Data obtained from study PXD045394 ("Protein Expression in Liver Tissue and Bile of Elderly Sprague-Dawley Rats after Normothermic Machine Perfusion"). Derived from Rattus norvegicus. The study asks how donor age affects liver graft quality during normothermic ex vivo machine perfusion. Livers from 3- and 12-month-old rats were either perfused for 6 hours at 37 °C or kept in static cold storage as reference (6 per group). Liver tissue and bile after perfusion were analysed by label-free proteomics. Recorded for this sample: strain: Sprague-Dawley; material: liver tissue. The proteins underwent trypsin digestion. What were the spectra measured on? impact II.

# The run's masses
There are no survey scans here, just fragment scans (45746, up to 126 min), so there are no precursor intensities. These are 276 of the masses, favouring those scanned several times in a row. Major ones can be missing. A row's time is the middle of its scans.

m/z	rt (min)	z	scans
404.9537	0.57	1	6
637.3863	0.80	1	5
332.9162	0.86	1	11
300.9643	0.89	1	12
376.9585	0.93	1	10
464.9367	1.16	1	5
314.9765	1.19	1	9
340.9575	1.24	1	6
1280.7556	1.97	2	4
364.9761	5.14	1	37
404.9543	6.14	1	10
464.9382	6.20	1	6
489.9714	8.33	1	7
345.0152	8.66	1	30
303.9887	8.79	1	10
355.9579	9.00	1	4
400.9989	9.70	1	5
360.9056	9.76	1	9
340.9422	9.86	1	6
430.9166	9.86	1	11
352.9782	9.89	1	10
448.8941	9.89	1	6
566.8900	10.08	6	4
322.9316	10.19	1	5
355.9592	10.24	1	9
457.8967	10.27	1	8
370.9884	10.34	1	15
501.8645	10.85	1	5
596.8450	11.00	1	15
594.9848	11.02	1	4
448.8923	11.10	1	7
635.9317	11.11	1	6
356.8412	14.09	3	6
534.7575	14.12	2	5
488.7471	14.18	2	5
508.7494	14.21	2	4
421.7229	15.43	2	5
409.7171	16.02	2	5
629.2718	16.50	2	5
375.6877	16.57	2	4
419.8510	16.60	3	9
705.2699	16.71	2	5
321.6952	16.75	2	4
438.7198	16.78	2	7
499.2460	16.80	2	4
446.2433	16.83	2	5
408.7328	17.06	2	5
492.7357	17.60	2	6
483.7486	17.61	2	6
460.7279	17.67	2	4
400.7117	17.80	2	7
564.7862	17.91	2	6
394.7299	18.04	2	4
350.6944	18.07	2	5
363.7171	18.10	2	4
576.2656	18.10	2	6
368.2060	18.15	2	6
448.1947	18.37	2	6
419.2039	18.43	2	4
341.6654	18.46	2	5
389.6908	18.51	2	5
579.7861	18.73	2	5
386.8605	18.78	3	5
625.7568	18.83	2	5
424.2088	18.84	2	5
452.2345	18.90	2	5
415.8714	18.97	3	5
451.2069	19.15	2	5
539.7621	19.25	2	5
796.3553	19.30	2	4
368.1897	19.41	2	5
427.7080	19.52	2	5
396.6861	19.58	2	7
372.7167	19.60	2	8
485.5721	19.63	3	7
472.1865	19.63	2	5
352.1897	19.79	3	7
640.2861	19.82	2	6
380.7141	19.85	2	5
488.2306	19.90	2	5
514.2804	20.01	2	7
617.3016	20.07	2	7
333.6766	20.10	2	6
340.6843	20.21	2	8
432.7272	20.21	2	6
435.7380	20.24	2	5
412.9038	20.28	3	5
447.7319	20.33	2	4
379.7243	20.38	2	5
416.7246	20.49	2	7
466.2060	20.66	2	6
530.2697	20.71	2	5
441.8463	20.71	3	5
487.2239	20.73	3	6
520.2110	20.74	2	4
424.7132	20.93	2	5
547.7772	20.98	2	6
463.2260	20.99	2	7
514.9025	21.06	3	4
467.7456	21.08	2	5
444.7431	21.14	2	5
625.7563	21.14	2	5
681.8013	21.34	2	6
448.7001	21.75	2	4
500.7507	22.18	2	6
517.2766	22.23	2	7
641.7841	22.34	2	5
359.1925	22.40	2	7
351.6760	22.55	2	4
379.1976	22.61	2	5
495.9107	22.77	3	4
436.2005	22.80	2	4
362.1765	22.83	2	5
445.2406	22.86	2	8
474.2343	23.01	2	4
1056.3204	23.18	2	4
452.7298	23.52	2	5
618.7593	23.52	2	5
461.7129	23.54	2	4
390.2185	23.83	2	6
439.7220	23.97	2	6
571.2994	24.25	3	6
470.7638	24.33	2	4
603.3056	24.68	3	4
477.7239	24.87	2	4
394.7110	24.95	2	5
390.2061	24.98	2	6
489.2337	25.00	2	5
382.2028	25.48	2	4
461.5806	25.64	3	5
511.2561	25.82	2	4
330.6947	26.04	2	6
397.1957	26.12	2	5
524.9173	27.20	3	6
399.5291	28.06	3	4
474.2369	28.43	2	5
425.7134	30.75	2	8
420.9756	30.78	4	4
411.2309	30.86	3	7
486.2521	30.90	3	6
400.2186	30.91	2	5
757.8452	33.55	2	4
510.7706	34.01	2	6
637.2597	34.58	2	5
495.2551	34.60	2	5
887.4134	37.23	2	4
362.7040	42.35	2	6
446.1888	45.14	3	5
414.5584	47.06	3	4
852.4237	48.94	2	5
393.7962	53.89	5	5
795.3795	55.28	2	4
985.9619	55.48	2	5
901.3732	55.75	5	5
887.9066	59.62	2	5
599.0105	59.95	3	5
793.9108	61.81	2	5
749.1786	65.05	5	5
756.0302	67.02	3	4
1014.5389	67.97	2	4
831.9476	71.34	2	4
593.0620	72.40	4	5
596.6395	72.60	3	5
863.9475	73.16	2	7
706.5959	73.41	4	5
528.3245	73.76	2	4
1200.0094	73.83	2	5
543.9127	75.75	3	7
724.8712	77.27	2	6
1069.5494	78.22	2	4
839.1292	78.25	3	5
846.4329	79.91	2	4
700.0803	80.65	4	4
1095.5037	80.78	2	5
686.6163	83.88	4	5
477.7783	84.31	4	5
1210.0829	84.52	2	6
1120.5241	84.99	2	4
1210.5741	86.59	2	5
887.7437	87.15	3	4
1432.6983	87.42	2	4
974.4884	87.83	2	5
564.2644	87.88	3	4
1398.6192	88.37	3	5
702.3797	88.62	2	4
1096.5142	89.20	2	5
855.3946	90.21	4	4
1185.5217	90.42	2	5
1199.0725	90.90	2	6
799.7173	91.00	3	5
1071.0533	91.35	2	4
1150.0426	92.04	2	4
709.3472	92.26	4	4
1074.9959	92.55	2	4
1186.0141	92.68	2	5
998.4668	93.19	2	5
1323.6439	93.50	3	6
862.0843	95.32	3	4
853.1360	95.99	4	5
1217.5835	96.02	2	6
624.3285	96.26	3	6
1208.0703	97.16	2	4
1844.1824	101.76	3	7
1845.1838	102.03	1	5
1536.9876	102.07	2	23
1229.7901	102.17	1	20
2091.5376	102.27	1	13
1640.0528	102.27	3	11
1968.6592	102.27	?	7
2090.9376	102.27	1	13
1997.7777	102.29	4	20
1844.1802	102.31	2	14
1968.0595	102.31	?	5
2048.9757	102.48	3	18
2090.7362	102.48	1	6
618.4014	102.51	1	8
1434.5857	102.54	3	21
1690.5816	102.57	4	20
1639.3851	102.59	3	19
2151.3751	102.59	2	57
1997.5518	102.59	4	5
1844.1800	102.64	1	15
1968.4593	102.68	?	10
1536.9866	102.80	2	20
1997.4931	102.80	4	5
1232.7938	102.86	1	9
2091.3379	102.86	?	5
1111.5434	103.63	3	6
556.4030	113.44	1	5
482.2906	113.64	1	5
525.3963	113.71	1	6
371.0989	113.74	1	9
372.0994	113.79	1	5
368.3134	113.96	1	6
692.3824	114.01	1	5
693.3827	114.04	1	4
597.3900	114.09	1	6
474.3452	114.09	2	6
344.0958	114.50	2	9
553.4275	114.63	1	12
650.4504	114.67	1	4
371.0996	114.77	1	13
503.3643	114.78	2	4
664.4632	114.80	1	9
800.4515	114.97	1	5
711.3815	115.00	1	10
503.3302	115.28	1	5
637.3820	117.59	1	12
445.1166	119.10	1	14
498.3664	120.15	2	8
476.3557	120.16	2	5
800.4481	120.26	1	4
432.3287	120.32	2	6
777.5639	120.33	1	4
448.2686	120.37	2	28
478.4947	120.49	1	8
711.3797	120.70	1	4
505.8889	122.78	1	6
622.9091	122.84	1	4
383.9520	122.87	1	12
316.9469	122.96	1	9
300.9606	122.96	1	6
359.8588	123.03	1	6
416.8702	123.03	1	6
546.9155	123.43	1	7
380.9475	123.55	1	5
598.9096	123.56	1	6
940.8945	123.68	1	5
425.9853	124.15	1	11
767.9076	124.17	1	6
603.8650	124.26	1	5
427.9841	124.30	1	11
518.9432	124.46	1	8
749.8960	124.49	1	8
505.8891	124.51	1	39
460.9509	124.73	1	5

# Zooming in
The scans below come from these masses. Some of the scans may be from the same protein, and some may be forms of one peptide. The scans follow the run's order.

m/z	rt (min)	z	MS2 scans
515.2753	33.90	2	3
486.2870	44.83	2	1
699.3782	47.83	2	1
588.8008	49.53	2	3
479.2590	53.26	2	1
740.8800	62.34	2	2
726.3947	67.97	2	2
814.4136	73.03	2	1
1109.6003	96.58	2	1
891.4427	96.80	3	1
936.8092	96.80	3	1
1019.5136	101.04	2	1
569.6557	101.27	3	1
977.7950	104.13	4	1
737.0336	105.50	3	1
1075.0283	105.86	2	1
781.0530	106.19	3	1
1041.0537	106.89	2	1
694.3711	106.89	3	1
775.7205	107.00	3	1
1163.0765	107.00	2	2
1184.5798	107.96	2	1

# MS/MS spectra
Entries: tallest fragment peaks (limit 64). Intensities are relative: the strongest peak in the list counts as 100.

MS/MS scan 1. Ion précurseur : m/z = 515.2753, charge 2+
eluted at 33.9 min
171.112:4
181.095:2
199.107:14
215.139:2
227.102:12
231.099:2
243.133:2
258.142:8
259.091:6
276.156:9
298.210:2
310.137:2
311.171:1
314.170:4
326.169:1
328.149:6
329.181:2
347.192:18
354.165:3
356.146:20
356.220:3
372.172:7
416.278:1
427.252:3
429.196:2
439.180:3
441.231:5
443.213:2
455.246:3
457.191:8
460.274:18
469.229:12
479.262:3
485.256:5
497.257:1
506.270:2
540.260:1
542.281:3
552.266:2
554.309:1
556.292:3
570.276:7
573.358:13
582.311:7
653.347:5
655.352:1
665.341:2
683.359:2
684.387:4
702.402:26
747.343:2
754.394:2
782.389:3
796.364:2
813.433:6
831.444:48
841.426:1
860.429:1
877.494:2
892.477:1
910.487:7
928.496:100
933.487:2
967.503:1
Assignment: TPEEILAEK
P(correct): 99%
From: Carboxylesterase 1D (Ces1d, P16303)
Annotation:
171.112 → a2
181.095 → b2-H2O
199.107 → b2
215.139 → int EI-CO
227.102 → int PE
231.099 → int EE-CO
243.133 → int EI
258.142 → y2-H2O
259.091 → int EE
276.156 → y2
298.210 → int ILA
310.137 → b3-H2O
314.170 → int LAE
328.149 → b3
329.181 → y3-H2O
347.192 → y3
354.165 → int EEI-H2O
356.146 → int PEE
356.220 → int EIL
372.172 → int EEI
427.252 → int EILA
429.196 → a4
439.180 → b4-H2O
457.191 → b4
460.274 → y4
469.229 → int PEEI
485.256 → int EEIL
506.270 → parent-H2O²⁺
542.281 → a5
552.266 → b5-H2O
570.276 → b5
573.358 → y5
582.311 → int PEEIL
653.347 → int PEEILA
683.359 → b6
684.387 → y6-H2O
702.402 → y6
754.394 → b7
813.433 → y7-H2O
831.444 → y7
910.487 → y8-H2O
928.496 → y8

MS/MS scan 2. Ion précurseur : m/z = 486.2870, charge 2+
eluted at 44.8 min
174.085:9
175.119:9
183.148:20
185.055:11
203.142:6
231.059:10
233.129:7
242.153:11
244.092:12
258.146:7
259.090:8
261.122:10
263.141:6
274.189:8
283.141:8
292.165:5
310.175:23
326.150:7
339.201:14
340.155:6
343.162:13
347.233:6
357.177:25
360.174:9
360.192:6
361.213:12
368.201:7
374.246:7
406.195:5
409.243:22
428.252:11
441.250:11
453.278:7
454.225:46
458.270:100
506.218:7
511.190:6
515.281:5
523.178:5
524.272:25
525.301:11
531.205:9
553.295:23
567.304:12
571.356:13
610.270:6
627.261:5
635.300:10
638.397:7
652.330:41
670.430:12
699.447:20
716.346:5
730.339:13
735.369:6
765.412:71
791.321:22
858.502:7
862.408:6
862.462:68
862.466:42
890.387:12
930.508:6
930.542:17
Assignment: no reliable match

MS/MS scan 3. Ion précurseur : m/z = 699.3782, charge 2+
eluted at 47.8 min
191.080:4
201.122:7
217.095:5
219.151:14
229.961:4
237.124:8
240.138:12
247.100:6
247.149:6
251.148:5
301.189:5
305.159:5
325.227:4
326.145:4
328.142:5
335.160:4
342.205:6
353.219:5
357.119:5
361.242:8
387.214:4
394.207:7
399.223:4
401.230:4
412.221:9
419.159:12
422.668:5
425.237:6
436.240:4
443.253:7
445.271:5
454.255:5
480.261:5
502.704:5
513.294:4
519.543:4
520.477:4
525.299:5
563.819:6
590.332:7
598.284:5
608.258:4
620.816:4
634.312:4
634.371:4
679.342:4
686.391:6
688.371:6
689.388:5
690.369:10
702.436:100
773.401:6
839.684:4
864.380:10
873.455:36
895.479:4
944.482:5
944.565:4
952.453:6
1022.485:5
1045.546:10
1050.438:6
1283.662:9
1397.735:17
Assignment: LPAATAPAGPASFAR
P(correct): 60%
Alternatives: another sequence or form, 40%
From: 6-phosphogluconolactonase (Pgls, P85971), if the peptide is right
Annotation:
353.219 → b4
480.261 → y4
525.299 → b6
690.369 → parent-H2O²⁺
873.455 → y9
944.482 → y10
1045.546 → y11

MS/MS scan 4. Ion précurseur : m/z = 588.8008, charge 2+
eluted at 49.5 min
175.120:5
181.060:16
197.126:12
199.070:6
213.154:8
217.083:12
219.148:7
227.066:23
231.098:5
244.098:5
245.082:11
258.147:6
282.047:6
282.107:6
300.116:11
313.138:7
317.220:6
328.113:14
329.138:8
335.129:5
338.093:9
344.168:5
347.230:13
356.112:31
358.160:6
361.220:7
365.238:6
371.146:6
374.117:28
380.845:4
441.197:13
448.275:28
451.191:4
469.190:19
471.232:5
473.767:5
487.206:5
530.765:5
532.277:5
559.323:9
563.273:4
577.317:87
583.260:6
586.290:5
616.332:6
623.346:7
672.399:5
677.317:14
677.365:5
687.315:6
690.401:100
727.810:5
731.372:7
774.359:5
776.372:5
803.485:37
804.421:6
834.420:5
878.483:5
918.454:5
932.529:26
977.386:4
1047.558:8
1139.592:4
Assignment: EDELLETSLK
P(correct): 99%
From: Carboxylesterase 1D (Ces1d, P16303)
Annotation:
217.083 → a2
227.066 → b2-H2O
231.098 → int ET
347.230 → y3
356.112 → b3-H2O
358.160 → int DEL
374.117 → b3
448.275 → y4
469.190 → b4-H2O
487.206 → b4
577.317 → y5
672.399 → y6-H2O
690.401 → y6
803.485 → y7
932.529 → y8
1047.558 → y9

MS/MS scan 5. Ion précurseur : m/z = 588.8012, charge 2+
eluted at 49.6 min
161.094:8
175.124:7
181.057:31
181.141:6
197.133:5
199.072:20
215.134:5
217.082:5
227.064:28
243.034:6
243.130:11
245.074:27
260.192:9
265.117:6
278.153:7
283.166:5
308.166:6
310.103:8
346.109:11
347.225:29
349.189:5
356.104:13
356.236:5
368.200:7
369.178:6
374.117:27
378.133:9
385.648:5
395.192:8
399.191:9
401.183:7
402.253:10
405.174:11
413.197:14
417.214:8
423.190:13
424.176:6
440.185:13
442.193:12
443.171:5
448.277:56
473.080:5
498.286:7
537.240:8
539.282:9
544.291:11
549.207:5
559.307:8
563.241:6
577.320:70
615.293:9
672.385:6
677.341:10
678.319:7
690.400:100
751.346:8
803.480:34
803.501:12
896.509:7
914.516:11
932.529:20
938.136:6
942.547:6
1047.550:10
The same precursor as scan 4 and at about the same time. Shared peaks include that scan's b3, y3, y4, y5, y6, y7, y8 and y9.
Assignment: EDELLETSLK
P(correct): 99%
From: Carboxylesterase 1D (Ces1d, P16303)
Annotation:
217.082 → a2
227.064 → b2-H2O
245.074 → b2
260.192 → y2
347.225 → y3
356.104 → b3-H2O
374.117 → b3
402.253 → y7²⁺
448.277 → y4
559.307 → y5-H2O
577.320 → y5
672.385 → y6-H2O
690.400 → y6
803.480 → y7
914.516 → y8-H2O
932.529 → y8
1047.550 → y9

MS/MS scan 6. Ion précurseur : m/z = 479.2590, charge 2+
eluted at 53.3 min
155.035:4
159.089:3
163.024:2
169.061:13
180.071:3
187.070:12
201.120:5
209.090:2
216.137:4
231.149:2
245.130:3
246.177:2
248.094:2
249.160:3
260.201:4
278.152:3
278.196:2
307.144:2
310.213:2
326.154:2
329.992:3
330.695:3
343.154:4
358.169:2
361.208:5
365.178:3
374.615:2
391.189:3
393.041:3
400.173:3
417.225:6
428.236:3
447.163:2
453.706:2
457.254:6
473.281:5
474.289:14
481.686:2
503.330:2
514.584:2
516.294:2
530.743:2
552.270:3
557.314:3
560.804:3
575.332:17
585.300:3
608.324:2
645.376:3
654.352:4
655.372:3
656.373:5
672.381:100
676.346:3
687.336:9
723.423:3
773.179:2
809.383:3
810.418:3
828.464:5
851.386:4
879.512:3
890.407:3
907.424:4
Assignment: EGVPTLWR
P(correct): 98%
From: Mitochondrial 2-oxoglutarate/malate carrier protein (Slc25a11, P97700)
Annotation:
159.089 → imm. W
169.061 → b2-H2O
187.070 → b2
365.178 → b4-H2O
457.254 → y3-NH3
474.289 → y3
557.314 → y4-H2O
575.332 → y4
672.381 → y5
828.464 → y7

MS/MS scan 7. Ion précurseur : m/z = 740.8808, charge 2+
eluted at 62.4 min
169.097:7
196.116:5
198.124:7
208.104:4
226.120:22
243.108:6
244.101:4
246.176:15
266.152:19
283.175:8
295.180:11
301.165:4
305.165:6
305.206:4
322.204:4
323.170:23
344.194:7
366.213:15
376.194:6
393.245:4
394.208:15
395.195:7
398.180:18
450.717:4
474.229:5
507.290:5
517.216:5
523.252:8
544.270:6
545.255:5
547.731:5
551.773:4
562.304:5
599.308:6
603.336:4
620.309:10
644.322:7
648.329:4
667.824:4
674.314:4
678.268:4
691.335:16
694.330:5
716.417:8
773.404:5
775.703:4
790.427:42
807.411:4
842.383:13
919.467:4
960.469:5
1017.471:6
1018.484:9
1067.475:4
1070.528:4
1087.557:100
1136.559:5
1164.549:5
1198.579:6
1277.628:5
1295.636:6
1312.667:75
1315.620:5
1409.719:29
Assignment: APPQPAEPWNFVK
P(correct): 99%
From: Carboxylesterase 1D (Ces1d, P16303)
Annotation:
169.097 → b2
198.124 → int PQ-CO
226.120 → int PQ
246.176 → y2
266.152 → b3
323.170 → int PPQ
366.213 → a4
376.194 → b4-H2O
393.245 → y3
394.208 → b4
395.195 → int PAEP
398.180 → int PWN
474.229 → b5-NH3
507.290 → y4
523.252 → int PQPAE
562.304 → b6
599.308 → y10-H2O²⁺
644.322 → int PWNFV
648.329 → y11-NH3²⁺
674.314 → b7-NH3
691.335 → b7
773.404 → y6-NH3
790.427 → y6
919.467 → y7
1070.528 → y9-NH3
1087.557 → y9
1198.579 → y10-NH3
1295.636 → y11-NH3
1312.667 → y11
1409.719 → y12

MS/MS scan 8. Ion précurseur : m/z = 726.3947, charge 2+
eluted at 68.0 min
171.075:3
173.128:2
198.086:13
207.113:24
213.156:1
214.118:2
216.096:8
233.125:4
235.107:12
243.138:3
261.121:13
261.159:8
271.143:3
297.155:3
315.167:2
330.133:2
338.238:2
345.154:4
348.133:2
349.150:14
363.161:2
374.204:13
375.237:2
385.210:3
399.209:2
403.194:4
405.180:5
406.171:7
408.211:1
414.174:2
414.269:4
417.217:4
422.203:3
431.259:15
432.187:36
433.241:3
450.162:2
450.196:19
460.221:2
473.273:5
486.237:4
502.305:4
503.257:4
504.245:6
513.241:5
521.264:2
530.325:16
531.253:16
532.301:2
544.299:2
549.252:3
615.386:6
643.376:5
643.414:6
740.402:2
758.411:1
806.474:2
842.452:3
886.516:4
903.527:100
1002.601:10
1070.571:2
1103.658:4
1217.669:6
Assignment: SFNTVPYIVGINK
P(correct): 99%
From: Carboxylesterase 1D (Ces1d, P16303)
Annotation:
198.086 → int NT-H2O
207.113 → a2
216.096 → int NT
235.107 → b2
261.121 → int PY
261.159 → y2
297.155 → int NTV-H2O
315.167 → int NTV
349.150 → b3
374.204 → int PYI
422.203 → a4
431.259 → y4
432.187 → b4-H2O
433.241 → int YIVG
450.196 → b4
473.273 → int VPYI
530.325 → y5
531.253 → b5-H2O
643.376 → int PYIVGI
643.414 → y6
806.474 → y7
886.516 → y8-NH3
903.527 → y8
1002.601 → y9
1103.658 → y10
1217.669 → y11

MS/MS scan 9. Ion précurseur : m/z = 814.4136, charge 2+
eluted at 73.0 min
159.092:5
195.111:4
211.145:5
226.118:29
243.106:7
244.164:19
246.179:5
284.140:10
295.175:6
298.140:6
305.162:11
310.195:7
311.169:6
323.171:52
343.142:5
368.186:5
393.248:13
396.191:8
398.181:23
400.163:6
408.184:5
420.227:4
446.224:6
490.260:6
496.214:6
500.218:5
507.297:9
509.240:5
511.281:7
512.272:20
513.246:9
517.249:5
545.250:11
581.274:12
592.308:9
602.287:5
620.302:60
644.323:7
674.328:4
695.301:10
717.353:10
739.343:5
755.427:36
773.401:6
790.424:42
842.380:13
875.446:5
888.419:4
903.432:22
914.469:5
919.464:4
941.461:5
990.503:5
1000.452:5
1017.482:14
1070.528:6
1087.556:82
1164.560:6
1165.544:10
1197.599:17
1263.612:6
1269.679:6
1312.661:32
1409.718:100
Relative to scan 7, this peptide measures about 147.07 Da heavier. Recurring here: scan 7's y2, y3, y4, y6, y7, y9, y11 and y12.
Assignment: FAPPQPAEPWNFVK
P(correct): 99%
From: Carboxylesterase 1D (Ces1d, P16303)
Annotation:
159.092 → imm. W
246.179 → y2
298.140 → int PAE
323.171 → int PPQ
393.248 → y3
398.181 → int PWN
490.260 → y4-NH3
507.297 → y4
545.250 → int PWNF
581.274 → int PAEPW
620.302 → int PPQPAE
773.401 → y6-NH3
790.424 → y6
919.464 → y7
990.503 → y8
1070.528 → y9-NH3
1087.556 → y9
1197.599 → y10-H2O
1312.661 → y11
1409.718 → y12

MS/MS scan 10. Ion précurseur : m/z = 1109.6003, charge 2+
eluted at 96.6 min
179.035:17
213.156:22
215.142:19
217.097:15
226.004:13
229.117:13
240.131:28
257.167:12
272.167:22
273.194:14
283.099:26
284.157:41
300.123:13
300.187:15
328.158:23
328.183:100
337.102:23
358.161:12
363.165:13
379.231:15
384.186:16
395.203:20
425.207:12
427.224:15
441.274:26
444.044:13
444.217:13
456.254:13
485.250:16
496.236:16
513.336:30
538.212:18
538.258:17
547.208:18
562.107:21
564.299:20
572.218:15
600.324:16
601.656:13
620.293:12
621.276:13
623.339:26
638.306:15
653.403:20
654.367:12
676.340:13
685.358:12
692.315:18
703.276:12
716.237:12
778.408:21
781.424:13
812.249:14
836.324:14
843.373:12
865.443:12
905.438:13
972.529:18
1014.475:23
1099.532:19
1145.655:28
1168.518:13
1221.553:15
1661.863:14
Assignment: LDVLVNNAYAGVQAILNTTTK
P(correct): 90%
From: Dehydrogenase/reductase SDR family member 1 (Dhrs1, F7F1T8)
Annotation:
229.117 → b2
300.187 → a3
328.183 → b3
363.165 → int AYAG
441.274 → b4
564.299 → y5
600.324 → y12-NH3²⁺
972.529 → y9-NH3
1145.655 → y11
1661.863 → y16-NH3

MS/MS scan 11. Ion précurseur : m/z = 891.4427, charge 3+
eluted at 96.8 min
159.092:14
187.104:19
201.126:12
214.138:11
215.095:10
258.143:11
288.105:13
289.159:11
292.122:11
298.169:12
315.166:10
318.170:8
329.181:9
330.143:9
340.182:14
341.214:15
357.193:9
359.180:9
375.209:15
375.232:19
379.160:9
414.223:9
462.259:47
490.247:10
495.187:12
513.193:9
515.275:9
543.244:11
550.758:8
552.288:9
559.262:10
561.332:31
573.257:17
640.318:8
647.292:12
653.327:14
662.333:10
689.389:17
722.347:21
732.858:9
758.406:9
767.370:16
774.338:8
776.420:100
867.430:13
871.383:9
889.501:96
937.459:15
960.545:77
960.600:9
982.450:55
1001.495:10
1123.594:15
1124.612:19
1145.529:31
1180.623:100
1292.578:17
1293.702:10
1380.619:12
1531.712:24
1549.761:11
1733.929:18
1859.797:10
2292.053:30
Assignment: DVDGRPVQDYFSLGYALSQVSSLR
P(correct): 99%
From: Dehydrogenase/reductase SDR family member 1 (Dhrs1, F7F1T8)
Annotation:
187.104 → a2
258.143 → int SLG
315.166 → int SQV
329.181 → int LSQ
375.232 → y3
462.259 → y4
513.193 → int DYFS
543.244 → b5
561.332 → y5
573.257 → b10²⁺
689.389 → y6
722.347 → b7-NH3
758.406 → y7-H2O
776.420 → y7
867.430 → b8
889.501 → y8
960.545 → y9
982.450 → b9
1123.594 → y10
1145.529 → b10
1180.623 → y11
1292.578 → b11
1293.702 → y12
1531.712 → b14-H2O

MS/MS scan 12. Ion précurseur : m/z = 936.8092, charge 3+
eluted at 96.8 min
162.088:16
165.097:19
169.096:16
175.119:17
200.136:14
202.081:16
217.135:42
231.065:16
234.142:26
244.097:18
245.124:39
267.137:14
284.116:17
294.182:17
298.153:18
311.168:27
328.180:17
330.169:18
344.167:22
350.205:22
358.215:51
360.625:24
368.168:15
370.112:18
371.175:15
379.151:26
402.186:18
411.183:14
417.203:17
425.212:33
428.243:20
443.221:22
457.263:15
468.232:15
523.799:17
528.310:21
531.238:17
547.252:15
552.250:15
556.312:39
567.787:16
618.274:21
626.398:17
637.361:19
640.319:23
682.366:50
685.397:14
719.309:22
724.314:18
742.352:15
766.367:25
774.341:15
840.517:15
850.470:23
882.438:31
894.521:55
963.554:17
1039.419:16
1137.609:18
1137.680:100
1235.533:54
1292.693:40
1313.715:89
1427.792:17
Assignment: LPIPDSQVLTIDPALPVEDAAEDYAR
P(correct): 90%
From: 6-phosphogluconolactonase (Pgls, P85971)
Annotation:
175.119 → y1
618.274 → y11²⁺
724.314 → y6
850.470 → b8
963.554 → b9
1039.419 → y9
1235.533 → y11
1292.693 → b12

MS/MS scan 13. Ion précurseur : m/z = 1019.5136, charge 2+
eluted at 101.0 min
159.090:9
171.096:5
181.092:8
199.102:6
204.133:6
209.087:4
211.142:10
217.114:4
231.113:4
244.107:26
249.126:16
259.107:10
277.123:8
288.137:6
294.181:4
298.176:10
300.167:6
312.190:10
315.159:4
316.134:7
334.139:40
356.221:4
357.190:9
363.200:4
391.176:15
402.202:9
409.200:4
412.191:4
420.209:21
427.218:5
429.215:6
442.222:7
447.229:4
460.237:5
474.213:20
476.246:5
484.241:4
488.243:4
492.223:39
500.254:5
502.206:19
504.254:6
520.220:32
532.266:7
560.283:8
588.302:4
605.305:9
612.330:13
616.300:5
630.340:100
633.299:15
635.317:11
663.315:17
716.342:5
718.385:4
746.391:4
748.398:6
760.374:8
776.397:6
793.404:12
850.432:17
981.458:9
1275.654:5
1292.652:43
Assignment: EFGWIIPTLMGYPLSEGK
P(correct): 99%
From: Carboxylesterase 1D (Ces1d, P16303)
Annotation:
159.090 → imm. W
204.133 → y2
211.142 → int IP
244.107 → int GW
249.126 → a2
259.107 → b2-H2O
277.123 → b2
294.181 → int IPT-H2O
298.176 → int PLS
312.190 → int IPT
316.134 → b3-H2O
334.139 → b3
357.190 → int GWI
391.176 → int FGW
402.202 → y4-H2O
420.209 → y4
427.218 → int PLSE
484.241 → int PLSEG
492.223 → a4
500.254 → int PTLMG
502.206 → b4-H2O
520.220 → b4
605.305 → a5
612.330 → y6-H2O
630.340 → y6
633.299 → b5
663.315 → int PTLMGY
718.385 → a6
746.391 → b6
776.397 → y7-NH3
793.404 → y7
850.432 → y8
981.458 → y9
1275.654 → y12-NH3
1292.652 → y12

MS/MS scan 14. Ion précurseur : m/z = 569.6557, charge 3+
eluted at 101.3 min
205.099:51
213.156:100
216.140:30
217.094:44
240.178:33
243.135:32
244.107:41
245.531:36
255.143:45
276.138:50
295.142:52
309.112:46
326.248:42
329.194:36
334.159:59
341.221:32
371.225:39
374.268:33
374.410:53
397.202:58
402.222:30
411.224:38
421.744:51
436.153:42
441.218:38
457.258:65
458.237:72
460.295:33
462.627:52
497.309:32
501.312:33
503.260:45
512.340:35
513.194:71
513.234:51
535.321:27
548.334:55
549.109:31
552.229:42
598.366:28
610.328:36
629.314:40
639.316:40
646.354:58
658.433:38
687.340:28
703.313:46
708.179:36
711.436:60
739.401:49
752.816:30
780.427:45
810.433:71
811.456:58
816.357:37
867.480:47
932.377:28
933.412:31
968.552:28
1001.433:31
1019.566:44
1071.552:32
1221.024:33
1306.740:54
Assignment: TIWGVLGLGAFGFQLK
P(correct): 90%
From: 3'(2'),5'-bisphosphate nucleotidase 1 (Bpnt1, Q9Z1N4)
Annotation:
371.225 → y3-NH3
458.237 → b4
535.321 → y4
739.401 → y6
810.433 → y7
867.480 → y8
968.552 → b10
1306.740 → y13

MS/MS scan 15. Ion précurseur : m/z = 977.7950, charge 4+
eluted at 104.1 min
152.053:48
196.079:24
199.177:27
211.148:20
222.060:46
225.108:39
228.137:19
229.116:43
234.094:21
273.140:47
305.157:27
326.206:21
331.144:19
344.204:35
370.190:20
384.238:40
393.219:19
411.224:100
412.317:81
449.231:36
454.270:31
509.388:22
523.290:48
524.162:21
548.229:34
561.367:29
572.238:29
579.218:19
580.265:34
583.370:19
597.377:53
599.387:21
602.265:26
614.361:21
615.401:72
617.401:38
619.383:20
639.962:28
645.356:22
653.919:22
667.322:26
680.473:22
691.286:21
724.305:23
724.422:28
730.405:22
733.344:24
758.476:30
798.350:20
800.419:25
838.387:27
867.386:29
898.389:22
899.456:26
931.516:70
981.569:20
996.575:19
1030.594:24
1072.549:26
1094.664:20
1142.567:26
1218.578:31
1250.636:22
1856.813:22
Assignment: VLTALQAVQGLLVTQGGSSSQTPLLQSTVVGLFTAPGLR
P(correct): 60%
Alternatives: another sequence or form, 40%
From: Angiotensinogen (Agt, P01015), if the peptide is right
Annotation:
614.361 → y6
981.569 → b10
1030.594 → y10
1094.664 → b11

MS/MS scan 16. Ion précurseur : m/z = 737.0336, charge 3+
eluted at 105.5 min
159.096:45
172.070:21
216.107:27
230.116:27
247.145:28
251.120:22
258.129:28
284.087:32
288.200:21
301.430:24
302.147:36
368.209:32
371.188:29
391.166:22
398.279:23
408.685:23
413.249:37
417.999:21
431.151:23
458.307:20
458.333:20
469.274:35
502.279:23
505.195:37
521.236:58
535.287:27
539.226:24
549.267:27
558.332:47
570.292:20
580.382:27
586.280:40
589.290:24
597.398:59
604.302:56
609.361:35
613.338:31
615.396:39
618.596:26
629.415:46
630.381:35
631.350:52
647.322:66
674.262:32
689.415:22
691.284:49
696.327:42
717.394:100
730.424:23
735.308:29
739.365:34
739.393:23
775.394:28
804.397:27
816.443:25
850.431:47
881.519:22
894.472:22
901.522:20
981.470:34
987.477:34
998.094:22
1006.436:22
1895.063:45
Assignment: (carb)-QEFGWIIPTLMGYPLSEGK
P(correct): 40%
Alternatives: another sequence or form, 60%
From: Carboxylesterase 1D (Ces1d, P16303), if the peptide is right
Annotation:
172.070 → b1
284.087 → b2-NH3
431.151 → b3-NH3
505.195 → b4
589.290 → y11-H2O²⁺
674.262 → b5-NH3
691.284 → b5
775.394 → y7-H2O
850.431 → y8
981.470 → y9

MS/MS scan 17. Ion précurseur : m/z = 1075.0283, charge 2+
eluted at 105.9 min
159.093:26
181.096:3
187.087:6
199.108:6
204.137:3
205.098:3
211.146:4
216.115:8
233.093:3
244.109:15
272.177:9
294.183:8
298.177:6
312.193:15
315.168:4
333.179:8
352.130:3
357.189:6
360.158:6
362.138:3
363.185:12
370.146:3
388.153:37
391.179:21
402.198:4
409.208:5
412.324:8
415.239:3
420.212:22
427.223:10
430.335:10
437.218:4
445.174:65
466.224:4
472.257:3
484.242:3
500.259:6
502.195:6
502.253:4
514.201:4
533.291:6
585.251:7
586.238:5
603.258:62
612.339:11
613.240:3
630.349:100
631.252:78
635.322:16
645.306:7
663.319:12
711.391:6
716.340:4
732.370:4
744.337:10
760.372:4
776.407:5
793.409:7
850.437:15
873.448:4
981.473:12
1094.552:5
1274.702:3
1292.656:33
Relative to scan 13, the neutral mass is about 111.03 Da heavier. Shared peaks include that scan's y2, y4, y6, y7, y8, y9 and y12. Shifted by that mass: scan 13's b2 to 388.153 (b3 here), b3 to 445.174 (b4 here), b4 to 631.252 (b5 here), b5 to 744.337 (b6 here).
Assignment: (pyro)-QEFGWIIPTLMGYPLSEGK
P(correct): 99%
From: Carboxylesterase 1D (Ces1d, P16303)
Annotation:
159.093 → imm. W
181.096 → int PT-H2O
199.108 → int PT
204.137 → y2
205.098 → int FG
211.146 → int IP
216.115 → int GW-CO
244.109 → int GW
294.183 → int IPT-H2O
298.177 → int PLS
312.193 → int IPT
315.168 → y3-H2O
333.179 → y3
360.158 → a3
370.146 → b3-H2O
388.153 → b3
391.179 → int FGW
402.198 → y4-H2O
420.212 → y4
427.223 → int PLSE
445.174 → b4
484.242 → int PLSEG
500.259 → int PTLMG
533.291 → y5
603.258 → a5
612.339 → y6-H2O
613.240 → b5-H2O
630.349 → y6
631.252 → b5
663.319 → int PTLMGY
716.340 → a6
744.337 → b6
793.409 → y7
850.437 → y8
981.473 → y9
1094.552 → y10
1292.656 → y12

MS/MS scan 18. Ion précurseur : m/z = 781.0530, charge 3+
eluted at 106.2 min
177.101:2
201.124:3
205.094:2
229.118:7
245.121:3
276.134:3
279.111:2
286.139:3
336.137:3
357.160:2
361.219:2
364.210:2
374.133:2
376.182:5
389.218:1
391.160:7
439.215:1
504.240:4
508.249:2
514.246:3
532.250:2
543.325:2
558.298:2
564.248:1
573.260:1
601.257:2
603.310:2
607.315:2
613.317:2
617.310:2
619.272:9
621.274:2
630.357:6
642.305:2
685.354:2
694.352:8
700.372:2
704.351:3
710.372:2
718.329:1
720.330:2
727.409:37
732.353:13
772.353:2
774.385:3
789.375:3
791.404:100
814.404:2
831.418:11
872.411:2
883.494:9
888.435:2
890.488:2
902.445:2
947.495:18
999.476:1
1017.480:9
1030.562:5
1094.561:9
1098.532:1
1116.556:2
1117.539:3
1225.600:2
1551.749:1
Assignment: DLFQDLVADVMFGVPSVM(ox)VSR
P(correct): 99%
From: Carboxylesterase 1D (Ces1d, P16303)
Annotation:
177.101 → int FG-CO
201.124 → a2
205.094 → int FG
229.118 → b2
245.121 → y2-NH3
276.134 → int FQ
286.139 → int VAD
336.137 → int MFG
361.219 → y3
376.182 → b3
389.218 → int LFQ
391.160 → int FQD
504.240 → b4
508.249 → y4
543.325 → y5-CH4SO
601.257 → b5-H2O
607.315 → y5
613.317 → y11²⁺
619.272 → b5
630.357 → y6-CH4SO
694.352 → y6
727.409 → y7-CH4SO
732.353 → b6
774.385 → y7-NH3
791.404 → y7
814.404 → b7-NH3
831.418 → b7
883.494 → y9-CH4SO
890.488 → y8
902.445 → b8
947.495 → y9
999.476 → b9-H2O
1017.480 → b9
1030.562 → y10-CH4SO
1094.561 → y10
1098.532 → b10-H2O
1116.556 → b10
1225.600 → y11

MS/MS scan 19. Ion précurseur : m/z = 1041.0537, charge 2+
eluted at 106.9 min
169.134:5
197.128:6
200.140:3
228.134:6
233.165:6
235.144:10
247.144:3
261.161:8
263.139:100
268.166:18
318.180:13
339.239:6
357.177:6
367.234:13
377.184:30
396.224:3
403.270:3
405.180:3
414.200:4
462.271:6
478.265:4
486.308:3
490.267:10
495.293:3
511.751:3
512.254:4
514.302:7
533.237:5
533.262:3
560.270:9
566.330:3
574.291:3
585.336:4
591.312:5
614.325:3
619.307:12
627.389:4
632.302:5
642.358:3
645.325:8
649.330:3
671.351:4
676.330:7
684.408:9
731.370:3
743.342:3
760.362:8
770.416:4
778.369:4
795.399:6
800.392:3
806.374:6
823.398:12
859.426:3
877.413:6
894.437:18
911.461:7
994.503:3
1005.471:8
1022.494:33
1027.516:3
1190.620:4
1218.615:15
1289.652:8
Assignment: YVNLEGFAQPVAVFLGIPF
P(correct): 99%
From: Carboxylesterase 1D (Ces1d, P16303)
Annotation:
169.134 → int PV-CO
197.128 → int PV
200.140 → int NL-CO
228.134 → int NL
233.165 → int FL-CO
235.144 → a2
247.144 → int VF
261.161 → int FL
263.139 → b2
268.166 → int PVA
318.180 → int AVF
357.177 → int NLE
367.234 → int PVAV
377.184 → b3
396.224 → int AQPV
405.180 → int EGFA
414.200 → int NLEG
462.271 → a4
490.267 → b4
514.302 → int PVAVF
591.312 → a5
619.307 → b5
627.389 → int PVAVFL
676.330 → b6
795.399 → a7
806.374 → b7-NH3
823.398 → b7
877.413 → b8-NH3
894.437 → b8
994.503 → a9
1005.471 → b9-NH3
1022.494 → b9
1190.620 → a11
1218.615 → b11
1289.652 → b12

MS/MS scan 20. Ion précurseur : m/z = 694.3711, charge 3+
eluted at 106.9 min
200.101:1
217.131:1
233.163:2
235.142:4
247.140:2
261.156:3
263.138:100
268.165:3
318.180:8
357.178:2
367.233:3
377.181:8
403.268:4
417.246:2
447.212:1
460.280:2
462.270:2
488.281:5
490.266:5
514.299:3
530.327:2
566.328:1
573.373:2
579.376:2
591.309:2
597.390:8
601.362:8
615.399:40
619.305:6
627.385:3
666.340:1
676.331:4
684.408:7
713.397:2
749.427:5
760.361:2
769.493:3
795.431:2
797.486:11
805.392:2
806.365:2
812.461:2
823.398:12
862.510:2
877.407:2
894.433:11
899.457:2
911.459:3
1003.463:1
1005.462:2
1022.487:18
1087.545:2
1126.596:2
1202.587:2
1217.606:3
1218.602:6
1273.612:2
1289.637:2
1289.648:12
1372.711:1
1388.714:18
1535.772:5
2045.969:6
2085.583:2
Same neutral mass as scan 19, at another charge and at about the same time. Recurring here: that scan's b4, b5, b6, b7, b8, b9, b11 and b12.
Assignment: YVNLEGFAQPVAVFLGIPF
P(correct): 99%
From: Carboxylesterase 1D (Ces1d, P16303)
Annotation:
200.101 → int AQ
233.163 → int FL-CO
235.142 → a2
261.156 → int FL
263.138 → b2
268.165 → int PVA
318.180 → int AVF
357.178 → int NLE
367.233 → int PVAV
377.181 → b3
417.246 → int VAVF
462.270 → a4
490.266 → b4
514.299 → int PVAVF
591.309 → a5
619.305 → b5
627.385 → int PVAVFL
676.331 → b6
805.392 → b7-H2O
806.365 → b7-NH3
823.398 → b7
877.407 → b8-NH3
894.433 → b8
1005.462 → b9-NH3
1022.487 → b9
1218.602 → b11
1289.648 → b12
1388.714 → b13
1535.772 → b14

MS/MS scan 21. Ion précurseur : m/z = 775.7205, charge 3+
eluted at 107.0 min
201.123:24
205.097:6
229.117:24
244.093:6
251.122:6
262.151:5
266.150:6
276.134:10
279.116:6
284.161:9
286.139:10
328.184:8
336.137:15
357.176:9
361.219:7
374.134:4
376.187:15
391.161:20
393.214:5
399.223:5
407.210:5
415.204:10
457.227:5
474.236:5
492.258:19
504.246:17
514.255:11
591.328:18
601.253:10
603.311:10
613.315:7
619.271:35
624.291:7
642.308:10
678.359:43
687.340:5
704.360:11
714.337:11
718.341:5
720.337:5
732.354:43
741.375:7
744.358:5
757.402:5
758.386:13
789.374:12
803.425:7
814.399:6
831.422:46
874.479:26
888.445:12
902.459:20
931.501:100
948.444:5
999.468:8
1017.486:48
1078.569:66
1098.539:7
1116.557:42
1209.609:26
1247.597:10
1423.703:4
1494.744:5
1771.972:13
Compared with scan 18, this peptide measures about 16.00 Da lighter. The peaks in common include that scan's b4, b5, b6, b7, b8, b9, b10 and y3. Shifted by that mass: scan 18's y4 to 492.258, y5 to 591.328, y6 to 678.359, y8 to 874.479, y9 to 931.501.
Assignment: DLFQDLVADVMFGVPSVMVSR
P(correct): 99%
From: Carboxylesterase 1D (Ces1d, P16303)
Annotation:
201.123 → a2
205.097 → int FG
229.117 → b2
244.093 → int QD
251.122 → int MF-CO
262.151 → y2
266.150 → int VPS-H2O
276.134 → int FQ
279.116 → int MF
284.161 → int VPS
286.139 → int VAD
328.184 → int DLV
336.137 → int MFG
357.176 → int QDL
361.219 → y3
376.187 → b3
391.161 → int FQD
399.223 → int DLVA
492.258 → y4
504.246 → b4
591.328 → y5
619.271 → b5
678.359 → y6
704.360 → a6
714.337 → b6-H2O
732.354 → b6
757.402 → y7-H2O
758.386 → y7-NH3
803.425 → a7
814.399 → b7-NH3
831.422 → b7
874.479 → y8
902.459 → b8
931.501 → y9
999.468 → b9-H2O
1017.486 → b9
1078.569 → y10
1098.539 → b10-H2O
1116.557 → b10
1209.609 → y11
1247.597 → b11
1423.703 → y13
1494.744 → y14

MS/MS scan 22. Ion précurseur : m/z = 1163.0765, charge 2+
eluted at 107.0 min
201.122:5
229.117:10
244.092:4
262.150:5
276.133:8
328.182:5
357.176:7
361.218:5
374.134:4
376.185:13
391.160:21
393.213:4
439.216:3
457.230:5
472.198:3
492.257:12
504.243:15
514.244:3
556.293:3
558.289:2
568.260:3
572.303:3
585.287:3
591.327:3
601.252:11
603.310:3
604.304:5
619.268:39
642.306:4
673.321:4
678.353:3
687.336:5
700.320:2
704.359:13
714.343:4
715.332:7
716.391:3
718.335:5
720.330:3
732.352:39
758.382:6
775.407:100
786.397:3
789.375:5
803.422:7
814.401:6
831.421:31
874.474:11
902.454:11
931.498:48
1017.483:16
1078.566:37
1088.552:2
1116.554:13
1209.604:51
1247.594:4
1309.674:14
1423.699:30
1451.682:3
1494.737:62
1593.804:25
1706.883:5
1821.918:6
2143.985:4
The same neutral mass as scan 21, in a different charge state and at about the same time. Recurring here: scan 21's y5, y6, y8, y9, y10, y11, y13 and y14.
Assignment: DLFQDLVADVMFGVPSVMVSR
P(correct): 99%
From: Carboxylesterase 1D (Ces1d, P16303)
Annotation:
201.122 → a2
229.117 → b2
244.092 → int QD
262.150 → y2
276.133 → int FQ
328.182 → int DLV
357.176 → int QDL
361.218 → y3
376.185 → b3
391.160 → int FQD
492.257 → y4
504.243 → b4
591.327 → y5
619.268 → b5
678.353 → y6
704.359 → a6
714.343 → b6-H2O
715.332 → b6-NH3
732.352 → b6
758.382 → y7-NH3
775.407 → y7
803.422 → a7
814.401 → b7-NH3
831.421 → b7
874.474 → y8
902.454 → b8
931.498 → y9
1017.483 → b9
1078.566 → y10
1088.552 → a10
1116.554 → b10
1209.604 → y11
1247.594 → b11
1423.699 → y13
1451.682 → b13
1494.737 → y14
1593.804 → y15
1706.883 → y16
1821.918 → y17

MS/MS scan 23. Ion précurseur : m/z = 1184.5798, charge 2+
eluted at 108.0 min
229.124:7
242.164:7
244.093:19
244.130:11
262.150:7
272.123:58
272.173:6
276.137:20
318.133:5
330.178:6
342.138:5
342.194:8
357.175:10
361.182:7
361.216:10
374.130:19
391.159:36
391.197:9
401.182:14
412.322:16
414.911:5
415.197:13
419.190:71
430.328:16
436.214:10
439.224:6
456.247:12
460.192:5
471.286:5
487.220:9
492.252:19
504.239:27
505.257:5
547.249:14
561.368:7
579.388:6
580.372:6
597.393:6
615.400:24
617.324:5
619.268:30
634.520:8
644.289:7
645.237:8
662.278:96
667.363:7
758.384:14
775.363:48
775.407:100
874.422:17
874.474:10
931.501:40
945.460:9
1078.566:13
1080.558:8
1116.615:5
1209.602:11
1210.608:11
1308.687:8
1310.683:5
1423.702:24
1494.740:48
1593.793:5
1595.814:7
Against scan 21, the neutral mass is about 43.01 Da heavier. Shared peaks include scan 21's y3, y4, y8, y9, y10, y11, y13 and y14. Shifted by that mass: scan 21's b2 to 272.123, b3 to 419.190, b4 to 547.249, b5 to 662.278, b6 to 775.363.
Assignment: (carb)-DLFQDLVADVMFGVPSVMVSR
P(correct): 90%
From: Carboxylesterase 1D (Ces1d, P16303)
Annotation:
244.093 → int QD
244.130 → a2
262.150 → y2
272.123 → b2
357.175 → int QDL
361.216 → y3
391.159 → int FQD
391.197 → a3
401.182 → b3-H2O
415.197 → int PSVM
419.190 → b3
456.247 → int QDLV
492.252 → y4
547.249 → b4
645.237 → b5-NH3
662.278 → b5
758.384 → y7-NH3
775.363 → b6
775.407 → y7
874.422 → b7
874.474 → y8
931.501 → y9
945.460 → b8
1078.566 → y10
1209.602 → y11
1210.608 → y11 iso1
1308.687 → y12
1423.702 → y13
1494.740 → y14
1593.793 → y15

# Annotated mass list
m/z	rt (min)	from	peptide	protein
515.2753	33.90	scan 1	TPEEILAEK	Ces1d
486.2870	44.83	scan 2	unknown	-
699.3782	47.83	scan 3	LPAATAPAGPASFAR (uncertain)	Pgls, if the peptide is right
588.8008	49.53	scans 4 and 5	EDELLETSLK	Ces1d
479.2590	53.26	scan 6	EGVPTLWR	Slc25a11
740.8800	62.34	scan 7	APPQPAEPWNFVK	Ces1d
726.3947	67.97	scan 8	SFNTVPYIVGINK	Ces1d
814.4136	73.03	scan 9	FAPPQPAEPWNFVK	Ces1d
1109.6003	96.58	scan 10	LDVLVNNAYAGVQAILNTTTK	Dhrs1
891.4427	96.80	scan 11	DVDGRPVQDYFSLGYALSQVSSLR	Dhrs1
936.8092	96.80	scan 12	LPIPDSQVLTIDPALPVEDAAEDYAR	Pgls
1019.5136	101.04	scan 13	EFGWIIPTLMGYPLSEGK	Ces1d
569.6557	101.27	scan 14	TIWGVLGLGAFGFQLK	Bpnt1
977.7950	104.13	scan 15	VLTALQAVQGLLVTQGGSSSQTPLLQSTVVGLFTAPGLR (uncertain)	Agt, if the peptide is right
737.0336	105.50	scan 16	(carb)-QEFGWIIPTLMGYPLSEGK (only a guess)	Ces1d, if the peptide is right
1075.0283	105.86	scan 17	(pyro)-QEFGWIIPTLMGYPLSEGK	Ces1d
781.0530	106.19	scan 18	DLFQDLVADVMFGVPSVM(ox)VSR	Ces1d
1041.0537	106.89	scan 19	YVNLEGFAQPVAVFLGIPF	Ces1d
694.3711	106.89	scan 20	YVNLEGFAQPVAVFLGIPF	Ces1d
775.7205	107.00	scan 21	DLFQDLVADVMFGVPSVMVSR	Ces1d
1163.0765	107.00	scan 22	DLFQDLVADVMFGVPSVMVSR	Ces1d
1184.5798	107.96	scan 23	(carb)-DLFQDLVADVMFGVPSVMVSR	Ces1d

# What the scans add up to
- Scans 1, 4, 5, 7, 8, 9, 13, 17, 18, 19, 20, 21, 22 and 23: 9 peptides of Carboxylesterase 1D (Ces1d, P16303). These scans cover residues 37-55, 65-78, 290-299, 330-370 and 413-433 of its 565 residues. Scan 16 may belong here too.
- Scans 10 and 11: 2 peptides of Dehydrogenase/reductase SDR family member 1 (Dhrs1, F7F1T8). These scans cover residues 86-106 and 266-289 of its 313 residues.